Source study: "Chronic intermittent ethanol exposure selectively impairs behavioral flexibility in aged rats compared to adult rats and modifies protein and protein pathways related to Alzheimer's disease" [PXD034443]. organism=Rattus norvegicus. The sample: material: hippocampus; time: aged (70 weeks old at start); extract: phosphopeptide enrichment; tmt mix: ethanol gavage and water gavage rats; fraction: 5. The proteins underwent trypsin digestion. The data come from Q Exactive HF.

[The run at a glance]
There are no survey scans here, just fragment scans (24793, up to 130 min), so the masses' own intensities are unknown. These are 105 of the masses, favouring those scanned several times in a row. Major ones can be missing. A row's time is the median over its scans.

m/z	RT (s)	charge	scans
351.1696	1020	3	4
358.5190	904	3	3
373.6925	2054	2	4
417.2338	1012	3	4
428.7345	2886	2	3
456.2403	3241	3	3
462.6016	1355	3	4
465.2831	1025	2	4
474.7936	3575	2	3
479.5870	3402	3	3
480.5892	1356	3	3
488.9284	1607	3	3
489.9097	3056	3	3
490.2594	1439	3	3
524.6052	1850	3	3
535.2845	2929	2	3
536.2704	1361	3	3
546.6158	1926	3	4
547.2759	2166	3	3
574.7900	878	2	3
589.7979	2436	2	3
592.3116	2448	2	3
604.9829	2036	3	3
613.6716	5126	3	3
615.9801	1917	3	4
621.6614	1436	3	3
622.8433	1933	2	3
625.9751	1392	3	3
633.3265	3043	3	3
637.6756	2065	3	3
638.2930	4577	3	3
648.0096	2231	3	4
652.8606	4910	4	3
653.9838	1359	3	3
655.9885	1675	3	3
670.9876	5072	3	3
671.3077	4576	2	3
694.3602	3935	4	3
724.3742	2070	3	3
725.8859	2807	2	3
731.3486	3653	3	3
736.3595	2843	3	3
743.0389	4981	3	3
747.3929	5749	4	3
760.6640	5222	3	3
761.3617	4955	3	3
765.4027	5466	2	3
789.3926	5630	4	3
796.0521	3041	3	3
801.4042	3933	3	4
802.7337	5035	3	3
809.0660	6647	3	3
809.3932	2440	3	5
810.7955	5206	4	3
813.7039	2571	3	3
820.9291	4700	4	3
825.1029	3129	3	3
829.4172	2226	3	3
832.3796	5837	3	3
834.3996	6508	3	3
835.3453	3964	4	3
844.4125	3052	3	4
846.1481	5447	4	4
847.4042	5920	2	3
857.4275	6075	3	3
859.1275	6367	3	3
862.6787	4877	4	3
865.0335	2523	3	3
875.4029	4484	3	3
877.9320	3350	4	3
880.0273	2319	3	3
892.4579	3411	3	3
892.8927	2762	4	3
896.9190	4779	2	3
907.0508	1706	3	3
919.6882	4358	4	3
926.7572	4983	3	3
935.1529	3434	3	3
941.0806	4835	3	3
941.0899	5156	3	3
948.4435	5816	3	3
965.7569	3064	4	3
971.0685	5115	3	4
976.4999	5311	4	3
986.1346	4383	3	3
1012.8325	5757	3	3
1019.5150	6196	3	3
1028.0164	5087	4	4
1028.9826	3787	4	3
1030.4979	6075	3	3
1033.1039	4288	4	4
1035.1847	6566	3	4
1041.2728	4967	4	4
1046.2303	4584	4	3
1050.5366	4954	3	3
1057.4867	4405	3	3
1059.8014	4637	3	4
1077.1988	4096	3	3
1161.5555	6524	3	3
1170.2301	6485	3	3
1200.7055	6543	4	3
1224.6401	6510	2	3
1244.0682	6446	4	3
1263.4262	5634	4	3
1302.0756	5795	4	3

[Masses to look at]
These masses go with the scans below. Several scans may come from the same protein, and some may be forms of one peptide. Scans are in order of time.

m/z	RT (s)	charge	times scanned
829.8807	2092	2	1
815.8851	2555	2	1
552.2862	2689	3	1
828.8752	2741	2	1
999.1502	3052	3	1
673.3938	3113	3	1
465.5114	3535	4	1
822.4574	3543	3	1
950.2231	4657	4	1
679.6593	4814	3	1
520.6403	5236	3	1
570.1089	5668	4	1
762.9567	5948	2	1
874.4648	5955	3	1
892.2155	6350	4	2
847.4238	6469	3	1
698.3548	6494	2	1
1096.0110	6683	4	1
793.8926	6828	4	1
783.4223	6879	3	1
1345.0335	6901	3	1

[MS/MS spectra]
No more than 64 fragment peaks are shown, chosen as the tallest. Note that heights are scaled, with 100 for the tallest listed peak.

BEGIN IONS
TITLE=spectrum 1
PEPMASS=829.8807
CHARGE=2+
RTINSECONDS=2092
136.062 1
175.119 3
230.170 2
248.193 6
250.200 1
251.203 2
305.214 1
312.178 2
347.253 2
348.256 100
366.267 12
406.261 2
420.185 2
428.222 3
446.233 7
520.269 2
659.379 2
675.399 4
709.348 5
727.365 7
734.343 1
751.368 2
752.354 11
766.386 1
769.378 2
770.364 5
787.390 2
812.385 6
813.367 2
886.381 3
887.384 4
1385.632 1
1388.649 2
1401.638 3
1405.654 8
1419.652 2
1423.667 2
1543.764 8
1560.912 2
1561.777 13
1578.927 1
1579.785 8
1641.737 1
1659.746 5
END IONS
Top candidate: [TMTpro]-TISS[Phospho]PTSC[Carbamidomethyl]EHR - favoured, 70%; [TMTpro]-TIS[Phospho]SPTSC[Carbamidomethyl]EHR - outside chance, 20%
Localization is not certain.
Source protein: Sprouty-related, EVH1 domain-containing protein 2 (Spred2, Q3C2P8)
Identified fragments under the best match:
- 675.40: b4-H3PO4
- 886.38: y7
- 175.12: y1
- 312.18: y2
- 406.26: b1
- 305.21: tag ion

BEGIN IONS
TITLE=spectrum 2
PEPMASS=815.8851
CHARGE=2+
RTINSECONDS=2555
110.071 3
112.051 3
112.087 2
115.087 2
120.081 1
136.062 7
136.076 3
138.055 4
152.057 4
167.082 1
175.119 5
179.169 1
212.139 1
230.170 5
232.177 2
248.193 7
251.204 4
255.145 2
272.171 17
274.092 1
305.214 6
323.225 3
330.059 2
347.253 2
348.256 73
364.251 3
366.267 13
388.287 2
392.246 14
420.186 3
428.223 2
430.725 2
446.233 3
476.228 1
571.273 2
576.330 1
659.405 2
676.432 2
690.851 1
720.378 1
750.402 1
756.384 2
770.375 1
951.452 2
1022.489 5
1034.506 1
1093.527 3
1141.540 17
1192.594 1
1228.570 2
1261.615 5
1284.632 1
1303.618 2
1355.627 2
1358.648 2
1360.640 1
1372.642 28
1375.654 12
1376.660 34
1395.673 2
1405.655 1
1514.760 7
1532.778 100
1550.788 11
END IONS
Top candidate: [TMTpro]-SPSGSC[Carbamidomethyl]AAAVS[Phospho]PR - secure, 99%
Source protein: Endoribonuclease Dicer (Dicer1, A6JER2)
Identified fragments:
- 272.17: y2
- 1141.54: y12-H3PO4
- 392.25: b1
- 305.21: tag ion
- 175.12: y1
- 1022.49: b8
- 1261.62: b11-H3PO4
- 1093.53: b9
- 364.25: a1
- 951.45: b7
- 112.09: imm R-NH3
- 571.27: y12-H3PO4++
- 255.15: y2-NH3
- 576.33: b3
- 1192.59: b10
- 720.38: b5

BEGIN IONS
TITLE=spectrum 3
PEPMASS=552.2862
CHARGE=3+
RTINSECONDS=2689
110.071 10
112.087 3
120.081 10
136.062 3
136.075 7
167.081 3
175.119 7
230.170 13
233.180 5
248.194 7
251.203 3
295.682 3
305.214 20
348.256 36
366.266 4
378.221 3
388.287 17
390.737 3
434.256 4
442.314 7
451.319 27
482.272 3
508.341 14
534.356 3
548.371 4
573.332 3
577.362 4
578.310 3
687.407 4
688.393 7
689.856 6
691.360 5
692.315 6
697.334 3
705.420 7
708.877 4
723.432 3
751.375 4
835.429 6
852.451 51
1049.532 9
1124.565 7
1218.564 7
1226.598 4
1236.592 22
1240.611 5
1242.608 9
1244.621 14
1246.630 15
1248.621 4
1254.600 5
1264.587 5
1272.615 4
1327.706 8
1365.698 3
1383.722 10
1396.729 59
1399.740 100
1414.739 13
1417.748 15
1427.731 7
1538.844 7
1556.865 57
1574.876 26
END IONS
Top candidate: [TMTpro]-ERFDQS[Phospho]GK[TMTpro] - secure, 99%
Source protein: Tubulin polymerization-promoting protein (Tppp, D3ZQL7)
Identified fragments:
- 852.45: b4
- 451.32: y1
- 305.21: tag ion
- 508.34: y2
- 120.08: imm F
- 1049.53: b6-H3PO4
- 705.42: y4-H3PO4
- 835.43: b4-NH3
- 577.36: y3-H3PO4
- 434.26: b1
- 573.33: b2-NH3
- 112.09: imm R-NH3
- 295.68: b2++

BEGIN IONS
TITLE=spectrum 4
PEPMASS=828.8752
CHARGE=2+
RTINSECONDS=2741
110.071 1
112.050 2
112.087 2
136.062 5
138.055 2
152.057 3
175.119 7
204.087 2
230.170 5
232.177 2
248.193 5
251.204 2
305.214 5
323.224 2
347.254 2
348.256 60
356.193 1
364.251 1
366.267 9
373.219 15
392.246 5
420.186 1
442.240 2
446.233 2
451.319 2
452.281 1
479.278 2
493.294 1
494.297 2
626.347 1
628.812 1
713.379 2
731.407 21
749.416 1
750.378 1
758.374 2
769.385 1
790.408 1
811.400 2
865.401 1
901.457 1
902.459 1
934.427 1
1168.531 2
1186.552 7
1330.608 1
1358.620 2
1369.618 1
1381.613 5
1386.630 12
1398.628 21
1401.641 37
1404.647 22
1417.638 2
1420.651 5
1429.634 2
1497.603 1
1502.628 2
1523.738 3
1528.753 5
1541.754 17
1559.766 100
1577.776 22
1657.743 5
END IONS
Top candidate: [TMTpro]-SSFSSTSES[Phospho]PTR - probable, 85%
Source protein: SH3 and cysteine rich domain 2 (Stac2, A0A0G2JU98)
Identified fragments:
- 373.22: y3
- 1186.55: b9-H3PO4
- 175.12: y1
- 392.25: b1
- 305.21: tag ion
- 713.38: b4
- 442.24: y4-H3PO4
- 112.09: imm R-NH3
- 479.28: b2
- 902.46: b6 iso1
- 626.35: b3
- 901.46: b6
- 364.25: a1
- 356.19: y3-NH3

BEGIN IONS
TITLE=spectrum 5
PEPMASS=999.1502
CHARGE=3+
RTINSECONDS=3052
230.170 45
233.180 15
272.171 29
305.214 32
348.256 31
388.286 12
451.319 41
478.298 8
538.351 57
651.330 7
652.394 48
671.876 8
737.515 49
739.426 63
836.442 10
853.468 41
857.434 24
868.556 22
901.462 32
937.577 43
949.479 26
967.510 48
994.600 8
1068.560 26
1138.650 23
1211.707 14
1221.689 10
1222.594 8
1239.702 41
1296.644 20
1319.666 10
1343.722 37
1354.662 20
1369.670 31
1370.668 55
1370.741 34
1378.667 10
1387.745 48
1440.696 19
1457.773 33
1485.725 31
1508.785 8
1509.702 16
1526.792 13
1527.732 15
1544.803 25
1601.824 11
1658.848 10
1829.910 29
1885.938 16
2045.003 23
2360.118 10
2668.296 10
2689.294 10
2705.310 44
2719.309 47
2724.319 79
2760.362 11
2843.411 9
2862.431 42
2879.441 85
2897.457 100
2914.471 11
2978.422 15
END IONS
Top candidate: [TMTpro]-K[TMTpro]MSGGS[Phospho]TMSSGGGNTNNSNSK[TMTpro] - favoured, 70%; [TMTpro]-K[TMTpro]MSGGST[Phospho]MSSGGGNTNNSNSK[TMTpro] - outside chance, 15%; [TMTpro]-K[TMTpro]MS[Phospho]GGSTMSSGGGNTNNSNSK[TMTpro] - outside chance, 10%
Localization is not certain.
Source protein: Ldb1 protein (Ldb1, B2RYF3)
Identified fragments under the best match:
- 739.43: y4
- 538.35: y2
- 737.52: b1
- 967.51: y6
- 652.39: y3
- 937.58: b3-H2O
- 853.47: y5
- 451.32: y1
- 1239.70: b7-H3PO4
- 1370.74: b8-H3PO4
- 1457.77: b9-H3PO4
- 305.21: tag ion
- 1829.91: b14-H3PO4
- 1068.56: y7
- 1544.80: b10-H3PO4
- 2045.00: b16-H3PO4
- 1138.65: b6-H3PO4
- 868.56: b2
- 1296.64: y10
- 1440.70: y12
- 1527.73: y13
- 1601.82: b11-H3PO4
- 1319.67: b7-H2O
- 1658.85: b12-H3PO4
- 836.44: y5-NH3
- 2360.12: b19-H3PO4
- 994.60: b4-H2O
- 1222.59: y9-NH3
- 478.30: b3++

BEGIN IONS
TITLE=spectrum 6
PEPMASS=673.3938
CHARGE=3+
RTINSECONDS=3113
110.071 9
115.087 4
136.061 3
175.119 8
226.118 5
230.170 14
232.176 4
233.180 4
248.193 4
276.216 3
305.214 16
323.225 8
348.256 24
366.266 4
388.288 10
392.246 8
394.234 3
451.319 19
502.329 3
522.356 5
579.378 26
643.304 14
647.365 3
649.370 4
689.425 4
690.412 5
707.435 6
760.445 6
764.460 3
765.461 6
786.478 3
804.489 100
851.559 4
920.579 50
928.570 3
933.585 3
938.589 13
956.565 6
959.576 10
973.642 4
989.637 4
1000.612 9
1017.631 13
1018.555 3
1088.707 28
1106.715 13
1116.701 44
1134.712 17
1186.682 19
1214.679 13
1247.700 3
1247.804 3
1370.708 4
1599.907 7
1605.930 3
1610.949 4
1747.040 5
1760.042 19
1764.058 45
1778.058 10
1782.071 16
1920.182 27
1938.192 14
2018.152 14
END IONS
Top candidate: [TMTpro]-GK[TMTpro]GS[Phospho]PVPQGAK[TMTpro] - secure, 99%
Source protein: Treacle ribosome biogenesis factor 1 (Tcof1, D4A206)
Identified fragments:
- 804.49: y5
- 920.58: b4-H3PO4
- 1116.70: b6-H3PO4
- 579.38: y3
- 1186.68: a6
- 451.32: y1
- 305.21: tag ion
- 2018.15: p
- 1017.63: b5-H3PO4
- 1214.68: b6
- 1000.61: y7
- 707.44: y4
- 522.36: y2
- 690.41: y4-NH3
- 851.56: b3
- 689.43: y4-H2O
- 394.23: y5-NH3++
- 1018.56: b4
- 647.37: b7-H2O++

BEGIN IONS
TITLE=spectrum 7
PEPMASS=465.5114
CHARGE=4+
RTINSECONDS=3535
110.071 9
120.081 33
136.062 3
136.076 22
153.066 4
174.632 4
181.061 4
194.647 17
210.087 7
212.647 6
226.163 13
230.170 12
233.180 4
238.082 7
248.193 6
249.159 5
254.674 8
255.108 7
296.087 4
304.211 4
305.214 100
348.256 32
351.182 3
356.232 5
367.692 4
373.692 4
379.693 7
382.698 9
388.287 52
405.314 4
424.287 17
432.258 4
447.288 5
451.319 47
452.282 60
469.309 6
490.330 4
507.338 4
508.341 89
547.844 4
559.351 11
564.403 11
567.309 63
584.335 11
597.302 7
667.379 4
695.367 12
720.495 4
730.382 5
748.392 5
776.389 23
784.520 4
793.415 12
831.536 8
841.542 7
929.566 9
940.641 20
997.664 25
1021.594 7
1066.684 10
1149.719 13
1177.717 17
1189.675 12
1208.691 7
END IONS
Top candidate: [TMTpro]-FDQS[Phospho]GK[TMTpro]GK[TMTpro] - secure, 99%
Source protein: Tubulin polymerization-promoting protein (Tppp, D3ZQL7)
Identified fragments:
- 305.21: tag ion
- 508.34: y2
- 567.31: b2
- 452.28: b1
- 451.32: y1
- 120.08: imm F
- 997.66: y4
- 940.64: y3
- 424.29: a1
- 226.16: y1++
- 695.37: b3
- 1066.68: y5-H3PO4
- 254.67: y2++
- 490.33: y2-H2O

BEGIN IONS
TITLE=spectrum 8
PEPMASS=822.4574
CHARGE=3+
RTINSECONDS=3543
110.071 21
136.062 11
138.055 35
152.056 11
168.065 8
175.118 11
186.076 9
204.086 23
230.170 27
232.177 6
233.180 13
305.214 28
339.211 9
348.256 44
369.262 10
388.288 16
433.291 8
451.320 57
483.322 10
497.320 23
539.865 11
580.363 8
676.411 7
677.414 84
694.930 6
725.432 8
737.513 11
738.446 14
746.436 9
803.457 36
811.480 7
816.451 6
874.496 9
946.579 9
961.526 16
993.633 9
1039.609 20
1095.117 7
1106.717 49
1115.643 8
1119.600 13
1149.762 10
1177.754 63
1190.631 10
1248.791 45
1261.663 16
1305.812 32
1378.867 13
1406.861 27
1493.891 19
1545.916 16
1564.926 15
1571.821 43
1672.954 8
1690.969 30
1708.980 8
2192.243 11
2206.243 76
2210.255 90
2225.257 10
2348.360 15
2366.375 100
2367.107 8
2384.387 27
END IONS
Top candidate: [TMTpro]-K[TMTpro]QQLAAGTSAGS[Phospho]PEK[TMTpro] - secure, 99%
Source protein: Treacle ribosome biogenesis factor 1 (Tcof1, D4A206)
Identified fragments:
- 677.41: y3
- 1177.75: b5
- 451.32: y1
- 1106.72: b4
- 1248.79: b6
- 803.46: y5-H3PO4
- 1305.81: b7
- 1690.97: b12-H3PO4
- 305.21: tag ion
- 1406.86: b8
- 497.32: b3++
- 1493.89: b9
- 961.53: y7-H3PO4
- 1261.66: y11-H3PO4
- 1564.93: b10
- 738.45: b9-H2O++
- 1378.87: a8
- 1119.60: y9-H3PO4
- 737.51: b1
- 1149.76: a5
- 1190.63: y10-H3PO4
- 369.26: b1++
- 339.21: y3++
- 746.44: y4-H3PO4
- 993.63: b3
- 874.50: y6-H3PO4
- 433.29: b2++
- 580.36: y2
- 811.48: b11++
- 694.93: b8-H2O++
- 816.45: p-H2O+++

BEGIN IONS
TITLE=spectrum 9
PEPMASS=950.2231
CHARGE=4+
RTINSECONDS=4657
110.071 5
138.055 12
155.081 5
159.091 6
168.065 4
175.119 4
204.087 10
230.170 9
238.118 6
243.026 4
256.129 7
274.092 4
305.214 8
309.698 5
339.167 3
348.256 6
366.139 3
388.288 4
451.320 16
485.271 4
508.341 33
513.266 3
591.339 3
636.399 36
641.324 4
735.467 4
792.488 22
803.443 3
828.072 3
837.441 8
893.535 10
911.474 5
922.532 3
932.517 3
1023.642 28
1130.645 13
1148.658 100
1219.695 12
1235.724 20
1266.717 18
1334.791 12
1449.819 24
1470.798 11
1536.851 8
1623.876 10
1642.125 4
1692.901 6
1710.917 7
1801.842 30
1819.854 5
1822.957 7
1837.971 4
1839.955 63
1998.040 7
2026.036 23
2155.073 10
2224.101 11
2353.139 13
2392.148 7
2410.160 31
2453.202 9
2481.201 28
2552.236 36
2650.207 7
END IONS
Top candidate: [TMTpro]-GTQK[TMTpro]PDVDSSSEWES[Phospho]EGAAPGTTGVQGK[TMTpro] - secure, 98%
Source protein: Treacle ribosome biogenesis factor 1 (Tcof1, D4A206)
Identified fragments:
- 1148.66: y9
- 1839.96: b12
- 2552.24: b19-H3PO4
- 636.40: y3
- 508.34: y2
- 2410.16: b17-H3PO4
- 2481.20: b18-H3PO4
- 1023.64: b4
- 1449.82: b8
- 2026.04: b13
- 792.49: y5
- 1235.72: b6
- 451.32: y1
- 2353.14: b16-H3PO4
- 1130.65: y9-H2O
- 1334.79: b7
- 1219.70: y10
- 2224.10: b15-H3PO4
- 2155.07: b14
- 893.54: y6
- 1623.88: b10
- 1536.85: b9
- 305.21: tag ion
- 1710.92: b11
- 1998.04: a13
- 256.13: int PGT
- 2650.21: b19
- 159.09: imm W
- 238.12: int PGT-H2O
- 1692.90: b11-H2O
- 911.47: b12-H2O++
- 155.08: int PG
- 735.47: y4
- 591.34: b3
- 513.27: int PGTTGV
- 803.44: b10-H2O++

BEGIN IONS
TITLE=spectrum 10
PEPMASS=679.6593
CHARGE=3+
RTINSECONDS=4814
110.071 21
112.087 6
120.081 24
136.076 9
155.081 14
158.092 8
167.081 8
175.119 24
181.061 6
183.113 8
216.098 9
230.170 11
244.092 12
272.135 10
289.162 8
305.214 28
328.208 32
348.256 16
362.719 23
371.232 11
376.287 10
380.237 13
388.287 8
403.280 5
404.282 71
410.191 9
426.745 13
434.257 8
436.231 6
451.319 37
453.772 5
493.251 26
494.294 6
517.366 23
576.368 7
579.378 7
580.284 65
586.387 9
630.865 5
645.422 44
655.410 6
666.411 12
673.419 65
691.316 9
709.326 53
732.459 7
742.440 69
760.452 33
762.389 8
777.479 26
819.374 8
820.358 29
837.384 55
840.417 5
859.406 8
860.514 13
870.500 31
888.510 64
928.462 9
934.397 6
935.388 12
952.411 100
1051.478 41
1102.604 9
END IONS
Top candidate: [TMTpro]-VIS[Phospho]SSQVDQESGFNR - favoured, 75%; [TMTpro]-VISS[Phospho]SQVDQESGFNR - outside chance, 15%; [TMTpro]-VISSS[Phospho]QVDQESGFNR - outside chance, 5%
Localization is not certain.
Source protein: E3 ubiquitin-protein ligase Praja-2 (Pja2, Q63364)
Identified fragments under the best match:
- 952.41: y8
- 404.28: b1
- 580.28: y5
- 673.42: b4-H3PO4
- 888.51: b6-H3PO4
- 837.38: y7
- 709.33: y6
- 1051.48: y9
- 760.45: b5-H3PO4
- 820.36: y7-NH3
- 305.21: tag ion
- 493.25: y4
- 175.12: y1
- 120.08: imm F
- 517.37: b2
- 244.09: int DQ
- 935.39: y8-NH3
- 272.14: y2-NH3
- 376.29: a1
- 410.19: y7-H2O++
- 1102.60: b8-H3PO4
- 691.32: y6-H2O
- 586.39: b3-H3PO4
- 216.10: int SQ
- 289.16: y2
- 158.09: y1-NH3
- 819.37: y7-H2O
- 112.09: imm R-NH3
- 934.40: y8-H2O
- 436.23: y3
- 840.42: b5-H2O

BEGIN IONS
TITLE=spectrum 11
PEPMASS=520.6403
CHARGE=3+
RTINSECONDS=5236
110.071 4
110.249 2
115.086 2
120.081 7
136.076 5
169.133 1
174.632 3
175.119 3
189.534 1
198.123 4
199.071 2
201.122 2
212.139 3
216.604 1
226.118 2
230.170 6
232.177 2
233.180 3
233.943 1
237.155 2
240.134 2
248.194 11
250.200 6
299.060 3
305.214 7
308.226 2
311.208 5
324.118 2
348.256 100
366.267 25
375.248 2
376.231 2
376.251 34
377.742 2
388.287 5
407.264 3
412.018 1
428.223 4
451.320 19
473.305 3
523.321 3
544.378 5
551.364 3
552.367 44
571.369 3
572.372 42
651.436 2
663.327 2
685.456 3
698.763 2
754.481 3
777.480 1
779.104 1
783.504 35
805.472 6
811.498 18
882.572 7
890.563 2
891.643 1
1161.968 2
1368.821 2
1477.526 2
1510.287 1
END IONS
Top candidate: [TMTpro]-APVIS[Phospho]GVTK[TMTpro] - secure, 99%
Source protein: Tubulin polymerization-promoting protein (Tppp, D3ZQL7)
Identified fragments:
- 348.26: a1
- 552.37: y2
- 572.37: b3
- 376.25: b1
- 451.32: y1
- 811.50: b6-H3PO4
- 305.21: tag ion
- 544.38: a3
- 685.46: b4
- 473.31: b2
- 754.48: b5-H3PO4
- 651.44: y3
- 890.56: y6-H3PO4
- 201.12: int VT
- 777.48: y5-H3PO4

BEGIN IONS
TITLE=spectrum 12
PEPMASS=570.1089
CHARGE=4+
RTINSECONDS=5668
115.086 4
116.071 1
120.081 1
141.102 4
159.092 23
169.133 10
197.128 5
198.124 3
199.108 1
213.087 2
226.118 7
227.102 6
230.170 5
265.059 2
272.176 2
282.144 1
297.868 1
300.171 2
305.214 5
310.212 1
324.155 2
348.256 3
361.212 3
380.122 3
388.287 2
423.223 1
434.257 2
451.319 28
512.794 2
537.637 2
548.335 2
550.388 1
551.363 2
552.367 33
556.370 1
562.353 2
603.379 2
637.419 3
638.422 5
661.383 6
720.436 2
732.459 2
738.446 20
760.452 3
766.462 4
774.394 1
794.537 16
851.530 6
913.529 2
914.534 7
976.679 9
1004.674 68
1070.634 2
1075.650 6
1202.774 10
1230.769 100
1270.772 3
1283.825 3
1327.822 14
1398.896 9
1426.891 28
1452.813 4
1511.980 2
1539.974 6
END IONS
Top candidate: [TMTpro]-GK[TMTpro]PLPEPVLWTK[TMTpro] - secure, 99%
Source protein: Cell adhesion molecule 2 (Cadm2, Q1WIM2)
Identified fragments:
- 1230.77: b6
- 1004.67: b4
- 552.37: y2
- 451.32: y1
- 1426.89: b8
- 159.09: imm W
- 738.45: y3
- 794.54: b2
- 1327.82: b7
- 169.13: int PV-CO
- 1202.77: a6
- 976.68: a4
- 1398.90: a8
- 1539.97: b9
- 227.10: int PE
- 851.53: y4
- 305.21: tag ion
- 197.13: int PV
- 361.21: y3-NH3++
- 551.36: b5++
- 324.16: int PEP
- 720.44: y3-H2O
- 300.17: int LW
- 1511.98: a9
- 272.18: int LW-CO
- 199.11: int PE-CO
- 310.21: int PVL
- 423.22: int PEPV

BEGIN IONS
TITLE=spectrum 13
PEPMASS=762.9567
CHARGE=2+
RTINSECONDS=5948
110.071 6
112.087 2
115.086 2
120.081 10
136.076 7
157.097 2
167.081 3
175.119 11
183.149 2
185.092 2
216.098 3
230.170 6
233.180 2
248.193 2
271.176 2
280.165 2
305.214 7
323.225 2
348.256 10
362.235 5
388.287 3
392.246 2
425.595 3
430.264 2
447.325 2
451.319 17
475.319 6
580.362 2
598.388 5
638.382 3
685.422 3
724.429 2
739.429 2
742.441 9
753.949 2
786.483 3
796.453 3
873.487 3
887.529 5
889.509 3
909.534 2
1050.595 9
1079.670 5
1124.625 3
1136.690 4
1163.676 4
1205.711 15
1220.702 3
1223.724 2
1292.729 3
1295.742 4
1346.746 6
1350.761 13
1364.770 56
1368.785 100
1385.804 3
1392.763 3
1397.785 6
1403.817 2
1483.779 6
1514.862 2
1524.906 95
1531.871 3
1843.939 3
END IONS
Top candidate: [TMTpro]-GIYTGLSAGLLR - probable, 90%
Source protein: Mitochondrial 2-oxoglutarate/malate carrier protein (Slc25a11, P97700)
Identified fragments:
- 1524.91: p
- 175.12: y1
- 1050.60: y10
- 305.21: tag ion
- 136.08: imm Y
- 475.32: b2
- 887.53: y9
- 362.24: b1
- 1163.68: y11
- 1124.63: b9
- 796.45: b5
- 638.38: b3
- 786.48: y8
- 909.53: b6
- 739.43: b4
- 447.33: a2
- 112.09: imm R-NH3
- 753.95: p-H2O++
- 271.18: y2-NH3

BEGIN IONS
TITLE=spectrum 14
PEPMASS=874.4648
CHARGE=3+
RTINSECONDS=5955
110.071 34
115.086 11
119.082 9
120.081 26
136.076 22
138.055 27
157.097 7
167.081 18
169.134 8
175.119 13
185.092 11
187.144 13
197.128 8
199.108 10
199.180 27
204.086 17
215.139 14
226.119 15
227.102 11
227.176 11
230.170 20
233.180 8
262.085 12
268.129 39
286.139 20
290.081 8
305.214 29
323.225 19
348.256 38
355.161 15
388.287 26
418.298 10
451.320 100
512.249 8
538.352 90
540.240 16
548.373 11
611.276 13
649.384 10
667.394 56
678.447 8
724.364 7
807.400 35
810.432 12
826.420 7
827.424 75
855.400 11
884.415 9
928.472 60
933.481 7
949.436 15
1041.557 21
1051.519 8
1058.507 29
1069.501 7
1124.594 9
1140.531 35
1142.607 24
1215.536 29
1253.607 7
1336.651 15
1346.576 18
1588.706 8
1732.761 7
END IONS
Top candidate: IIPSTPFPQEGQALTLTC[Carbamidomethyl]ESK[TMTpro] - probable, 90%
Source protein: Cell adhesion molecule 2 (Cadm2, Q1WIM2)
Identified fragments:
- 451.32: y1
- 538.35: y2
- 827.42: y4
- 928.47: y5
- 667.39: y3
- 268.13: int PST-H2O
- 305.21: tag ion
- 199.18: a2
- 120.08: imm F
- 1142.61: y7
- 1041.56: y6
- 286.14: int PST
- 540.24: int PQEGQ
- 355.16: int PQE
- 611.28: int PQEGQA
- 227.18: b2
- 649.38: y3-H2O
- 1124.59: y7-H2O
- 933.48: y14++

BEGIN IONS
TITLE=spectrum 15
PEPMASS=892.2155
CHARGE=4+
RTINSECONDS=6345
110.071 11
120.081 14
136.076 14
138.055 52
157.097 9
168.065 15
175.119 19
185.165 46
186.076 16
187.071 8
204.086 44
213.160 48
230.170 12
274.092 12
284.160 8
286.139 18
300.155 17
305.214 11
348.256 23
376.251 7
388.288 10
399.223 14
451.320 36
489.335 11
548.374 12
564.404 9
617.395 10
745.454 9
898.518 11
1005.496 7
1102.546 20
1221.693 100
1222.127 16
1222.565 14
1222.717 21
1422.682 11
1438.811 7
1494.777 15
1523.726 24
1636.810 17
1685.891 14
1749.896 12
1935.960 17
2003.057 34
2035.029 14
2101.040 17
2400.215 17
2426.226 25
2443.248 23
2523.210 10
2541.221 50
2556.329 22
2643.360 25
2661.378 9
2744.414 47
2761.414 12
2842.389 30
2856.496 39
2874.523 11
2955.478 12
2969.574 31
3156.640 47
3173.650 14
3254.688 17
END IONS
Top candidate: unknown

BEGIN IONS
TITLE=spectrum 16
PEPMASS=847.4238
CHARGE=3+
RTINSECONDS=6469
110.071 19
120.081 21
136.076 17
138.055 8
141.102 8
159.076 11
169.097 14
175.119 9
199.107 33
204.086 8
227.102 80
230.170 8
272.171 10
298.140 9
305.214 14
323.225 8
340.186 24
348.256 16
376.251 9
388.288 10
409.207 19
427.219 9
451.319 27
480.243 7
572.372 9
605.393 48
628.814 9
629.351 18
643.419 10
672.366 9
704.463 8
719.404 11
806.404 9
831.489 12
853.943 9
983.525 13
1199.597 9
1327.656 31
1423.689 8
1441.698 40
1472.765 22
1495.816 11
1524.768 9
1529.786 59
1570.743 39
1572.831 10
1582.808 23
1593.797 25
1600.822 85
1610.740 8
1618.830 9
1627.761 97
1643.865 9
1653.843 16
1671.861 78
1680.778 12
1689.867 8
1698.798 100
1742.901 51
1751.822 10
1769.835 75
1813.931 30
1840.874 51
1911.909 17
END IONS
Top candidate: [TMTpro]-RLS[Phospho]LESEGANEGAAAAPELSAL - probable, 85%; [TMTpro]-RLSLES[Phospho]EGANEGAAAAPELSAL - outside chance, 15%
Localization is not certain.
Source protein: Tubulin polymerization-promoting protein (Tppp, D3ZQL7)
Identified fragments under the best match:
- 1698.80: b13
- 1627.76: b12
- 1600.82: b13-H3PO4
- 227.10: int PE
- 1671.86: b14-H3PO4
- 1769.84: b14
- 1529.79: b12-H3PO4
- 1742.90: b15-H3PO4
- 1840.87: b15
- 1441.70: b10
- 1570.74: b11
- 199.11: int PE-CO
- 1327.66: b9
- 1813.93: b16-H3PO4
- 340.19: int PEL
- 1472.77: b11-H3PO4
- 629.35: y6
- 1911.91: b16
- 169.10: int AP
- 305.21: tag ion
- 983.53: b5
- 1680.78: b13-H2O
- 159.08: int SA
- 1751.82: b14-H2O
- 643.42: b3-H3PO4
- 672.37: b10-H3PO4++
- 427.22: int PELS
- 298.14: int APE
- 628.81: b8++
- 1199.60: b7
- 1423.69: b10-H2O
- 141.10: int AP-CO
- 1610.74: b12-NH3

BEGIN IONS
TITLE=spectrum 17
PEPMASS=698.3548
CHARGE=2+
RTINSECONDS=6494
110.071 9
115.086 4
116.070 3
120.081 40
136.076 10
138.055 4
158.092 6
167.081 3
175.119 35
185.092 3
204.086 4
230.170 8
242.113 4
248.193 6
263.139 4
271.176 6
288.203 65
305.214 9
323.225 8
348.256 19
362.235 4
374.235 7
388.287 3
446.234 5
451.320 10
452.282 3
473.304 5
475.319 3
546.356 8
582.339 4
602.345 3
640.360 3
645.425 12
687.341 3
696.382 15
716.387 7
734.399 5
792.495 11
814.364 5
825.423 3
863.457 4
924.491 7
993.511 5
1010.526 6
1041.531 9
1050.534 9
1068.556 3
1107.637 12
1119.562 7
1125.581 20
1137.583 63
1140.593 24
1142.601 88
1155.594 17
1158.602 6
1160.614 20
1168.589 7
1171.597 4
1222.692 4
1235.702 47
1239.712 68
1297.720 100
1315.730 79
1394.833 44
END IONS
Top candidate: [TMTpro]-S[Phospho]VENFFLR - secure, 99%
Source protein: SH3 and cysteine rich domain 2 (Stac2, A0A0G2JU98)
Identified fragments:
- 288.20: y2
- 120.08: imm F
- 175.12: y1
- 696.38: y5
- 305.21: tag ion
- 924.49: y7
- 716.39: b4-H3PO4
- 158.09: y1-NH3
- 271.18: y2-NH3
- 1010.53: b6-H3PO4
- 473.30: b2-H3PO4
- 814.36: b4
- 863.46: b5-H3PO4
- 582.34: y4
- 602.35: b3-H3PO4
- 825.42: y6
Likely also present: [TMTpro]-GLAVFISDIR (2+), giving b2 475.32, b3 546.36, b4 645.43, b5 792.50, b8 1107.64

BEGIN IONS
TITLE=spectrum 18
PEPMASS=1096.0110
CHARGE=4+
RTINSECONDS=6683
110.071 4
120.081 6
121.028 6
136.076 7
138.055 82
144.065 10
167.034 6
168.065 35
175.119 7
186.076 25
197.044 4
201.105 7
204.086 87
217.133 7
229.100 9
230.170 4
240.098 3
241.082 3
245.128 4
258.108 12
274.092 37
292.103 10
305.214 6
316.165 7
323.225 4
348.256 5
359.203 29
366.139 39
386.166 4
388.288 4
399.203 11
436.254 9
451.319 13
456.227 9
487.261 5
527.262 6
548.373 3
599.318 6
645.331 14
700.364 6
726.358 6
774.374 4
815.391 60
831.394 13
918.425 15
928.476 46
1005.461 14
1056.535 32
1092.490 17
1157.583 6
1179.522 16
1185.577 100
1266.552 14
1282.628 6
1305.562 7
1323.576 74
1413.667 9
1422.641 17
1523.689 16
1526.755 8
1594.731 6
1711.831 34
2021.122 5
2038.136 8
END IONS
Top candidate: [TMTpro]-MYTDIQEPMLNAAQEQFGGNPFATVGSSSSSGEGTQPSR - secure, 99%
Source protein: Ubiquilin 2 (Ubqln2, D4AA63)
Identified fragments:
- 1185.58: b7
- 1323.58: y14
- 815.39: b4
- 928.48: b5
- 1711.83: b12
- 1056.54: b6
- 359.20: y3
- 1092.49: y11
- 1422.64: y15
- 1179.52: y12
- 1523.69: y16
- 918.43: y9
- 1266.55: y13
- 1005.46: y10
- 645.33: y6
- 831.39: y8
- 258.11: int QE
- 229.10: int PM
- 1413.67: b9
- 436.25: b1
- 456.23: int PMLN
- 1526.76: b10
- 175.12: y1
- 1305.56: y14-H2O
- 316.17: int PFA
- 136.08: imm Y
- 217.13: int PF-CO
- 201.11: int PM-CO
- 1282.63: b8
- 599.32: b2
- 700.36: b3
- 305.21: tag ion
- 1594.73: y17
- 527.26: int PMLNA
- 1157.58: a7
- 120.08: imm F
- 487.26: y4
- 245.13: int PF
- 774.37: y7
- 386.17: int QEQ
- 240.10: int QE-H2O

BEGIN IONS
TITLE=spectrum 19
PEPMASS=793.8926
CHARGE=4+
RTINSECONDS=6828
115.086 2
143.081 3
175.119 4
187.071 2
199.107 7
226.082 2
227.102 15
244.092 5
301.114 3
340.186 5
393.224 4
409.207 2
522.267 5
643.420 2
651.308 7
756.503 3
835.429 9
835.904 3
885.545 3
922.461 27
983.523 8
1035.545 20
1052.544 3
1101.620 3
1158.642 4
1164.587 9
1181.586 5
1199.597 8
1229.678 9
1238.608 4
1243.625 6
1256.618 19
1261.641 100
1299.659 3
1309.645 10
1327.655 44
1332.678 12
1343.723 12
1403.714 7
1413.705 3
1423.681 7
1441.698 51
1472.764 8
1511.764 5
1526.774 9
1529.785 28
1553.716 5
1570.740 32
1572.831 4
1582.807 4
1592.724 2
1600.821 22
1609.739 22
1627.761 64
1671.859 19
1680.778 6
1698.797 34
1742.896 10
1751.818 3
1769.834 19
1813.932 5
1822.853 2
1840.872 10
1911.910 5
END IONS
Relative to scan 16, the neutral mass is about 632.29 Da heavier. The peaks in common include that scan's b9, b10, b11, b12, b13, b14, b15 and b16. Moved by the same mass: scan 16's y6 to 1261.64 (y11 here).
Top candidate: [TMTpro]-RLS[Phospho]LESEGANEGAAAAPELSALEEAFR - secure, 98%
Source protein: Tubulin polymerization-promoting protein (Tppp, D3ZQL7)
Identified fragments:
- 1261.64: y11
- 1627.76: b12
- 1441.70: b10
- 1327.66: b9
- 1698.80: b13
- 1570.74: b11
- 1529.79: b12-H3PO4
- 922.46: y8
- 1600.82: b13-H3PO4
- 1609.74: b12-H2O
- 1035.55: y9
- 1671.86: b14-H3PO4
- 1769.83: b14
- 1256.62: b8
- 227.10: int PE
- 1332.68: y12
- 1343.72: b10-H3PO4
- 1309.65: b9-H2O
- 1840.87: b15
- 1742.90: b15-H3PO4
- 1164.59: y10
- 835.43: y7
- 1229.68: b9-H3PO4
- 1472.76: b11-H3PO4
- 983.52: b5
- 1199.60: b7
- 1423.68: b10-H2O
- 651.31: y5
- 199.11: int PE-CO
- 1403.71: y13
- 1680.78: b13-H2O
- 1243.63: y11-H2O
- 1813.93: b16-H3PO4
- 244.09: int NE
- 1911.91: b16
- 1181.59: b7-H2O
- 522.27: y4
- 1553.72: b11-NH3
- 340.19: int PEL
- 175.12: y1
- 1238.61: b8-H2O
- 393.22: y3
- 1158.64: b8-H3PO4
- 1751.82: b14-H2O
- 1299.66: a9
- 1052.54: b6-H2O
- 301.11: int NEG
- 1413.71: a10
- 885.55: b5-H3PO4
- 1101.62: b7-H3PO4
- 143.08: int AA
- 756.50: b4-H3PO4
- 115.09: int AA-CO
- 643.42: b3-H3PO4
- 226.08: int NE-H2O
- 187.07: int EG
- 1822.85: b15-H2O

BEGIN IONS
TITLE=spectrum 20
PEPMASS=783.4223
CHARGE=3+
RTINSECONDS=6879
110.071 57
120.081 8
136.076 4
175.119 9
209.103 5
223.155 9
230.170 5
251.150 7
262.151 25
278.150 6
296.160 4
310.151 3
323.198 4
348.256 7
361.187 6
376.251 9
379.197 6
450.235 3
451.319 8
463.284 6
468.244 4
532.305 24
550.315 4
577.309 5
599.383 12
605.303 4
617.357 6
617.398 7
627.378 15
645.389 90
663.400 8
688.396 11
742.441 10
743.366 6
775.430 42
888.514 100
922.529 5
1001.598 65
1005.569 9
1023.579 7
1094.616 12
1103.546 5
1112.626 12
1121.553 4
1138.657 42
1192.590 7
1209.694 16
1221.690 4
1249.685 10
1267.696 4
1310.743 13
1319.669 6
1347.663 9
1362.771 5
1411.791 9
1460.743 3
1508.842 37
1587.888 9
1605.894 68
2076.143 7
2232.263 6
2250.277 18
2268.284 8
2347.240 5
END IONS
Top candidate: [TMTpro]-ASS[Phospho]LPPTTAHILSALLESR - probable, 95%
Source protein: Dual 3',5'-cyclic-AMP and -GMP phosphodiesterase 11A (Pde11a, Q8VID6)
Identified fragments:
- 888.51: y8
- 645.39: b4-H3PO4
- 1605.89: y15
- 1001.60: y9
- 110.07: imm H
- 1138.66: y10
- 775.43: y7
- 1508.84: y14
- 262.15: y2
- 532.31: b3-H3PO4
- 1209.69: y11
- 1310.74: y12
- 1112.63: b9-H3PO4
- 688.40: y6
- 1249.69: b10-H3PO4
- 742.44: b5-H3PO4
- 223.16: int HI-CO
- 175.12: y1
- 1411.79: y13
- 1347.66: b10
- 1587.89: y15-H2O
- 376.25: b1
- 1192.59: b9-H2O
- 348.26: a1
- 251.15: int HI
- 278.15: int PPT-H2O
- 743.37: b4
- 1319.67: a10
- 617.36: y5
- 463.28: b2
- 209.10: int AH
- 1362.77: b11-H3PO4
- 296.16: int PPT
- 1121.55: b8-H2O
- 468.24: int PPTTA
- 605.30: int PPTTAH
- 1460.74: b11
- 310.15: int TAH

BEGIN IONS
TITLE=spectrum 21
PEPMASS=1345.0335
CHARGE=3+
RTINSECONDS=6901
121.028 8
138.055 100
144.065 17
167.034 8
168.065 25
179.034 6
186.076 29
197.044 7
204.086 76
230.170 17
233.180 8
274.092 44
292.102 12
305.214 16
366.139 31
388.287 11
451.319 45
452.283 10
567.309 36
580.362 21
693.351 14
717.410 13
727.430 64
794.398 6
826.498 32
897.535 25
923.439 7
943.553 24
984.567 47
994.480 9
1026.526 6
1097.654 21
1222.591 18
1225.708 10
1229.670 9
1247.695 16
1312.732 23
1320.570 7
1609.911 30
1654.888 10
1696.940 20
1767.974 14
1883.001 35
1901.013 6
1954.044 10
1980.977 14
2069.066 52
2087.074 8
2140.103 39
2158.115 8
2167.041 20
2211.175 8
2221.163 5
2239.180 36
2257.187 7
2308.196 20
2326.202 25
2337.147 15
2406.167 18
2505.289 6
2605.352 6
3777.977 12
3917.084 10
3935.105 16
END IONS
Top candidate: [TMTpro]-FN[Deamidated]GS[Phospho]TEALDK[TMTpro]LDADAVSPTVSQLSAVFEK[TMTpro] - probable, 90%
Source protein: Neurabin-2 (Ppp1r9b, O35274)
Identified fragments:
- 727.43: y3
- 2069.07: b14-H3PO4
- 984.57: y6
- 451.32: y1
- 2140.10: b15-H3PO4
- 2239.18: b16-H3PO4
- 567.31: b2
- 1883.00: b12-H3PO4
- 826.50: y4
- 1609.91: y12
- 897.54: y5
- 2326.20: b17-H3PO4
- 1312.73: y9
- 580.36: y2
- 1097.65: y7
- 1696.94: y13
- 2167.04: b14
- 2406.17: b17-H2O
- 1222.59: b9-H3PO4
- 305.21: tag ion
- 2337.15: b16
- 1767.97: b11-H3PO4
- 1980.98: b12
- 693.35: b4-H3PO4
- 452.28: b1
- 1225.71: y8
- 1654.89: b10-H3PO4
- 1954.04: b13-H3PO4
- 994.48: b7-H3PO4
- 923.44: b6-H3PO4
- 1320.57: b9
- 794.40: b5-H3PO4

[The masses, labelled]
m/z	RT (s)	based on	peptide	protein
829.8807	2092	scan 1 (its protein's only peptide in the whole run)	[TMTpro]-TISS[Phospho]PTSC[Carbamidomethyl]EHR (site uncertain)	Spred2 (rests on one peptide)
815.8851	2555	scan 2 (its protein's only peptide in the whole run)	[TMTpro]-SPSGSC[Carbamidomethyl]AAAVS[Phospho]PR	Dicer1 (rests on one peptide)
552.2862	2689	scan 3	[TMTpro]-ERFDQS[Phospho]GK[TMTpro]	Tppp
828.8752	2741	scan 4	[TMTpro]-SSFSSTSES[Phospho]PTR	Stac2
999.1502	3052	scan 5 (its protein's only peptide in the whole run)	[TMTpro]-K[TMTpro]MSGGS[Phospho]TMSSGGGNTNNSNSK[TMTpro] (site uncertain)	Ldb1 (rests on one peptide)
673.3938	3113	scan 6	[TMTpro]-GK[TMTpro]GS[Phospho]PVPQGAK[TMTpro]	Tcof1
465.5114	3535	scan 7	[TMTpro]-FDQS[Phospho]GK[TMTpro]GK[TMTpro]	Tppp
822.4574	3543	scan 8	[TMTpro]-K[TMTpro]QQLAAGTSAGS[Phospho]PEK[TMTpro]	Tcof1
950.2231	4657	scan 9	[TMTpro]-GTQK[TMTpro]PDVDSSSEWES[Phospho]EGAAPGTTGVQGK[TMTpro]	Tcof1
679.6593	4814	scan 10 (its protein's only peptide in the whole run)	[TMTpro]-VIS[Phospho]SSQVDQESGFNR (site uncertain)	Pja2 (rests on one peptide)
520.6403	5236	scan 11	[TMTpro]-APVIS[Phospho]GVTK[TMTpro]	Tppp
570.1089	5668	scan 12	[TMTpro]-GK[TMTpro]PLPEPVLWTK[TMTpro]	Cadm2
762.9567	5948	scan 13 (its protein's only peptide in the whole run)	[TMTpro]-GIYTGLSAGLLR	Slc25a11 (rests on one peptide)
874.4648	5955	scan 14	IIPSTPFPQEGQALTLTC[Carbamidomethyl]ESK[TMTpro]	Cadm2
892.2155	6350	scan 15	unlabelled	-
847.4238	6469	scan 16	[TMTpro]-RLS[Phospho]LESEGANEGAAAAPELSAL (site uncertain)	Tppp
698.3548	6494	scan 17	[TMTpro]-S[Phospho]VENFFLR	Stac2
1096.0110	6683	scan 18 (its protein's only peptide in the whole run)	[TMTpro]-MYTDIQEPMLNAAQEQFGGNPFATVGSSSSSGEGTQPSR	Ubqln2 (rests on one peptide)
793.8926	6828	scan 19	[TMTpro]-RLS[Phospho]LESEGANEGAAAAPELSALEEAFR	Tppp
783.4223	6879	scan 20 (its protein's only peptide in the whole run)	[TMTpro]-ASS[Phospho]LPPTTAHILSALLESR	Pde11a (rests on one peptide)
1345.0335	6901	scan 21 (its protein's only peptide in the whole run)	[TMTpro]-FN[Deamidated]GS[Phospho]TEALDK[TMTpro]LDADAVSPTVSQLSAVFEK[TMTpro]	Ppp1r9b (rests on one peptide)

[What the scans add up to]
- Scans 3, 7, 11, 16 and 19: 5 peptides of Tubulin polymerization-promoting protein (Tppp, D3ZQL7). These scans cover residues 29-55, 147-155 and 177-186 of its 218 residues.
- Scans 4 and 17: 2 peptides of SH3 and cysteine rich domain 2 (Stac2, A0A0G2JU98). These scans cover residues 48-55 and 220-231 of its 439 residues.
- Scans 6, 8 and 9: 3 peptides of Treacle ribosome biogenesis factor 1 (Tcof1, D4A206). These scans cover residues 589-616, 1243-1257 and 1277-1287 of its 1357 residues.
- Scans 12 and 14: 2 peptides of Cell adhesion molecule 2 (Cadm2, Q1WIM2). These scans cover residues 231-263 of its 435 residues.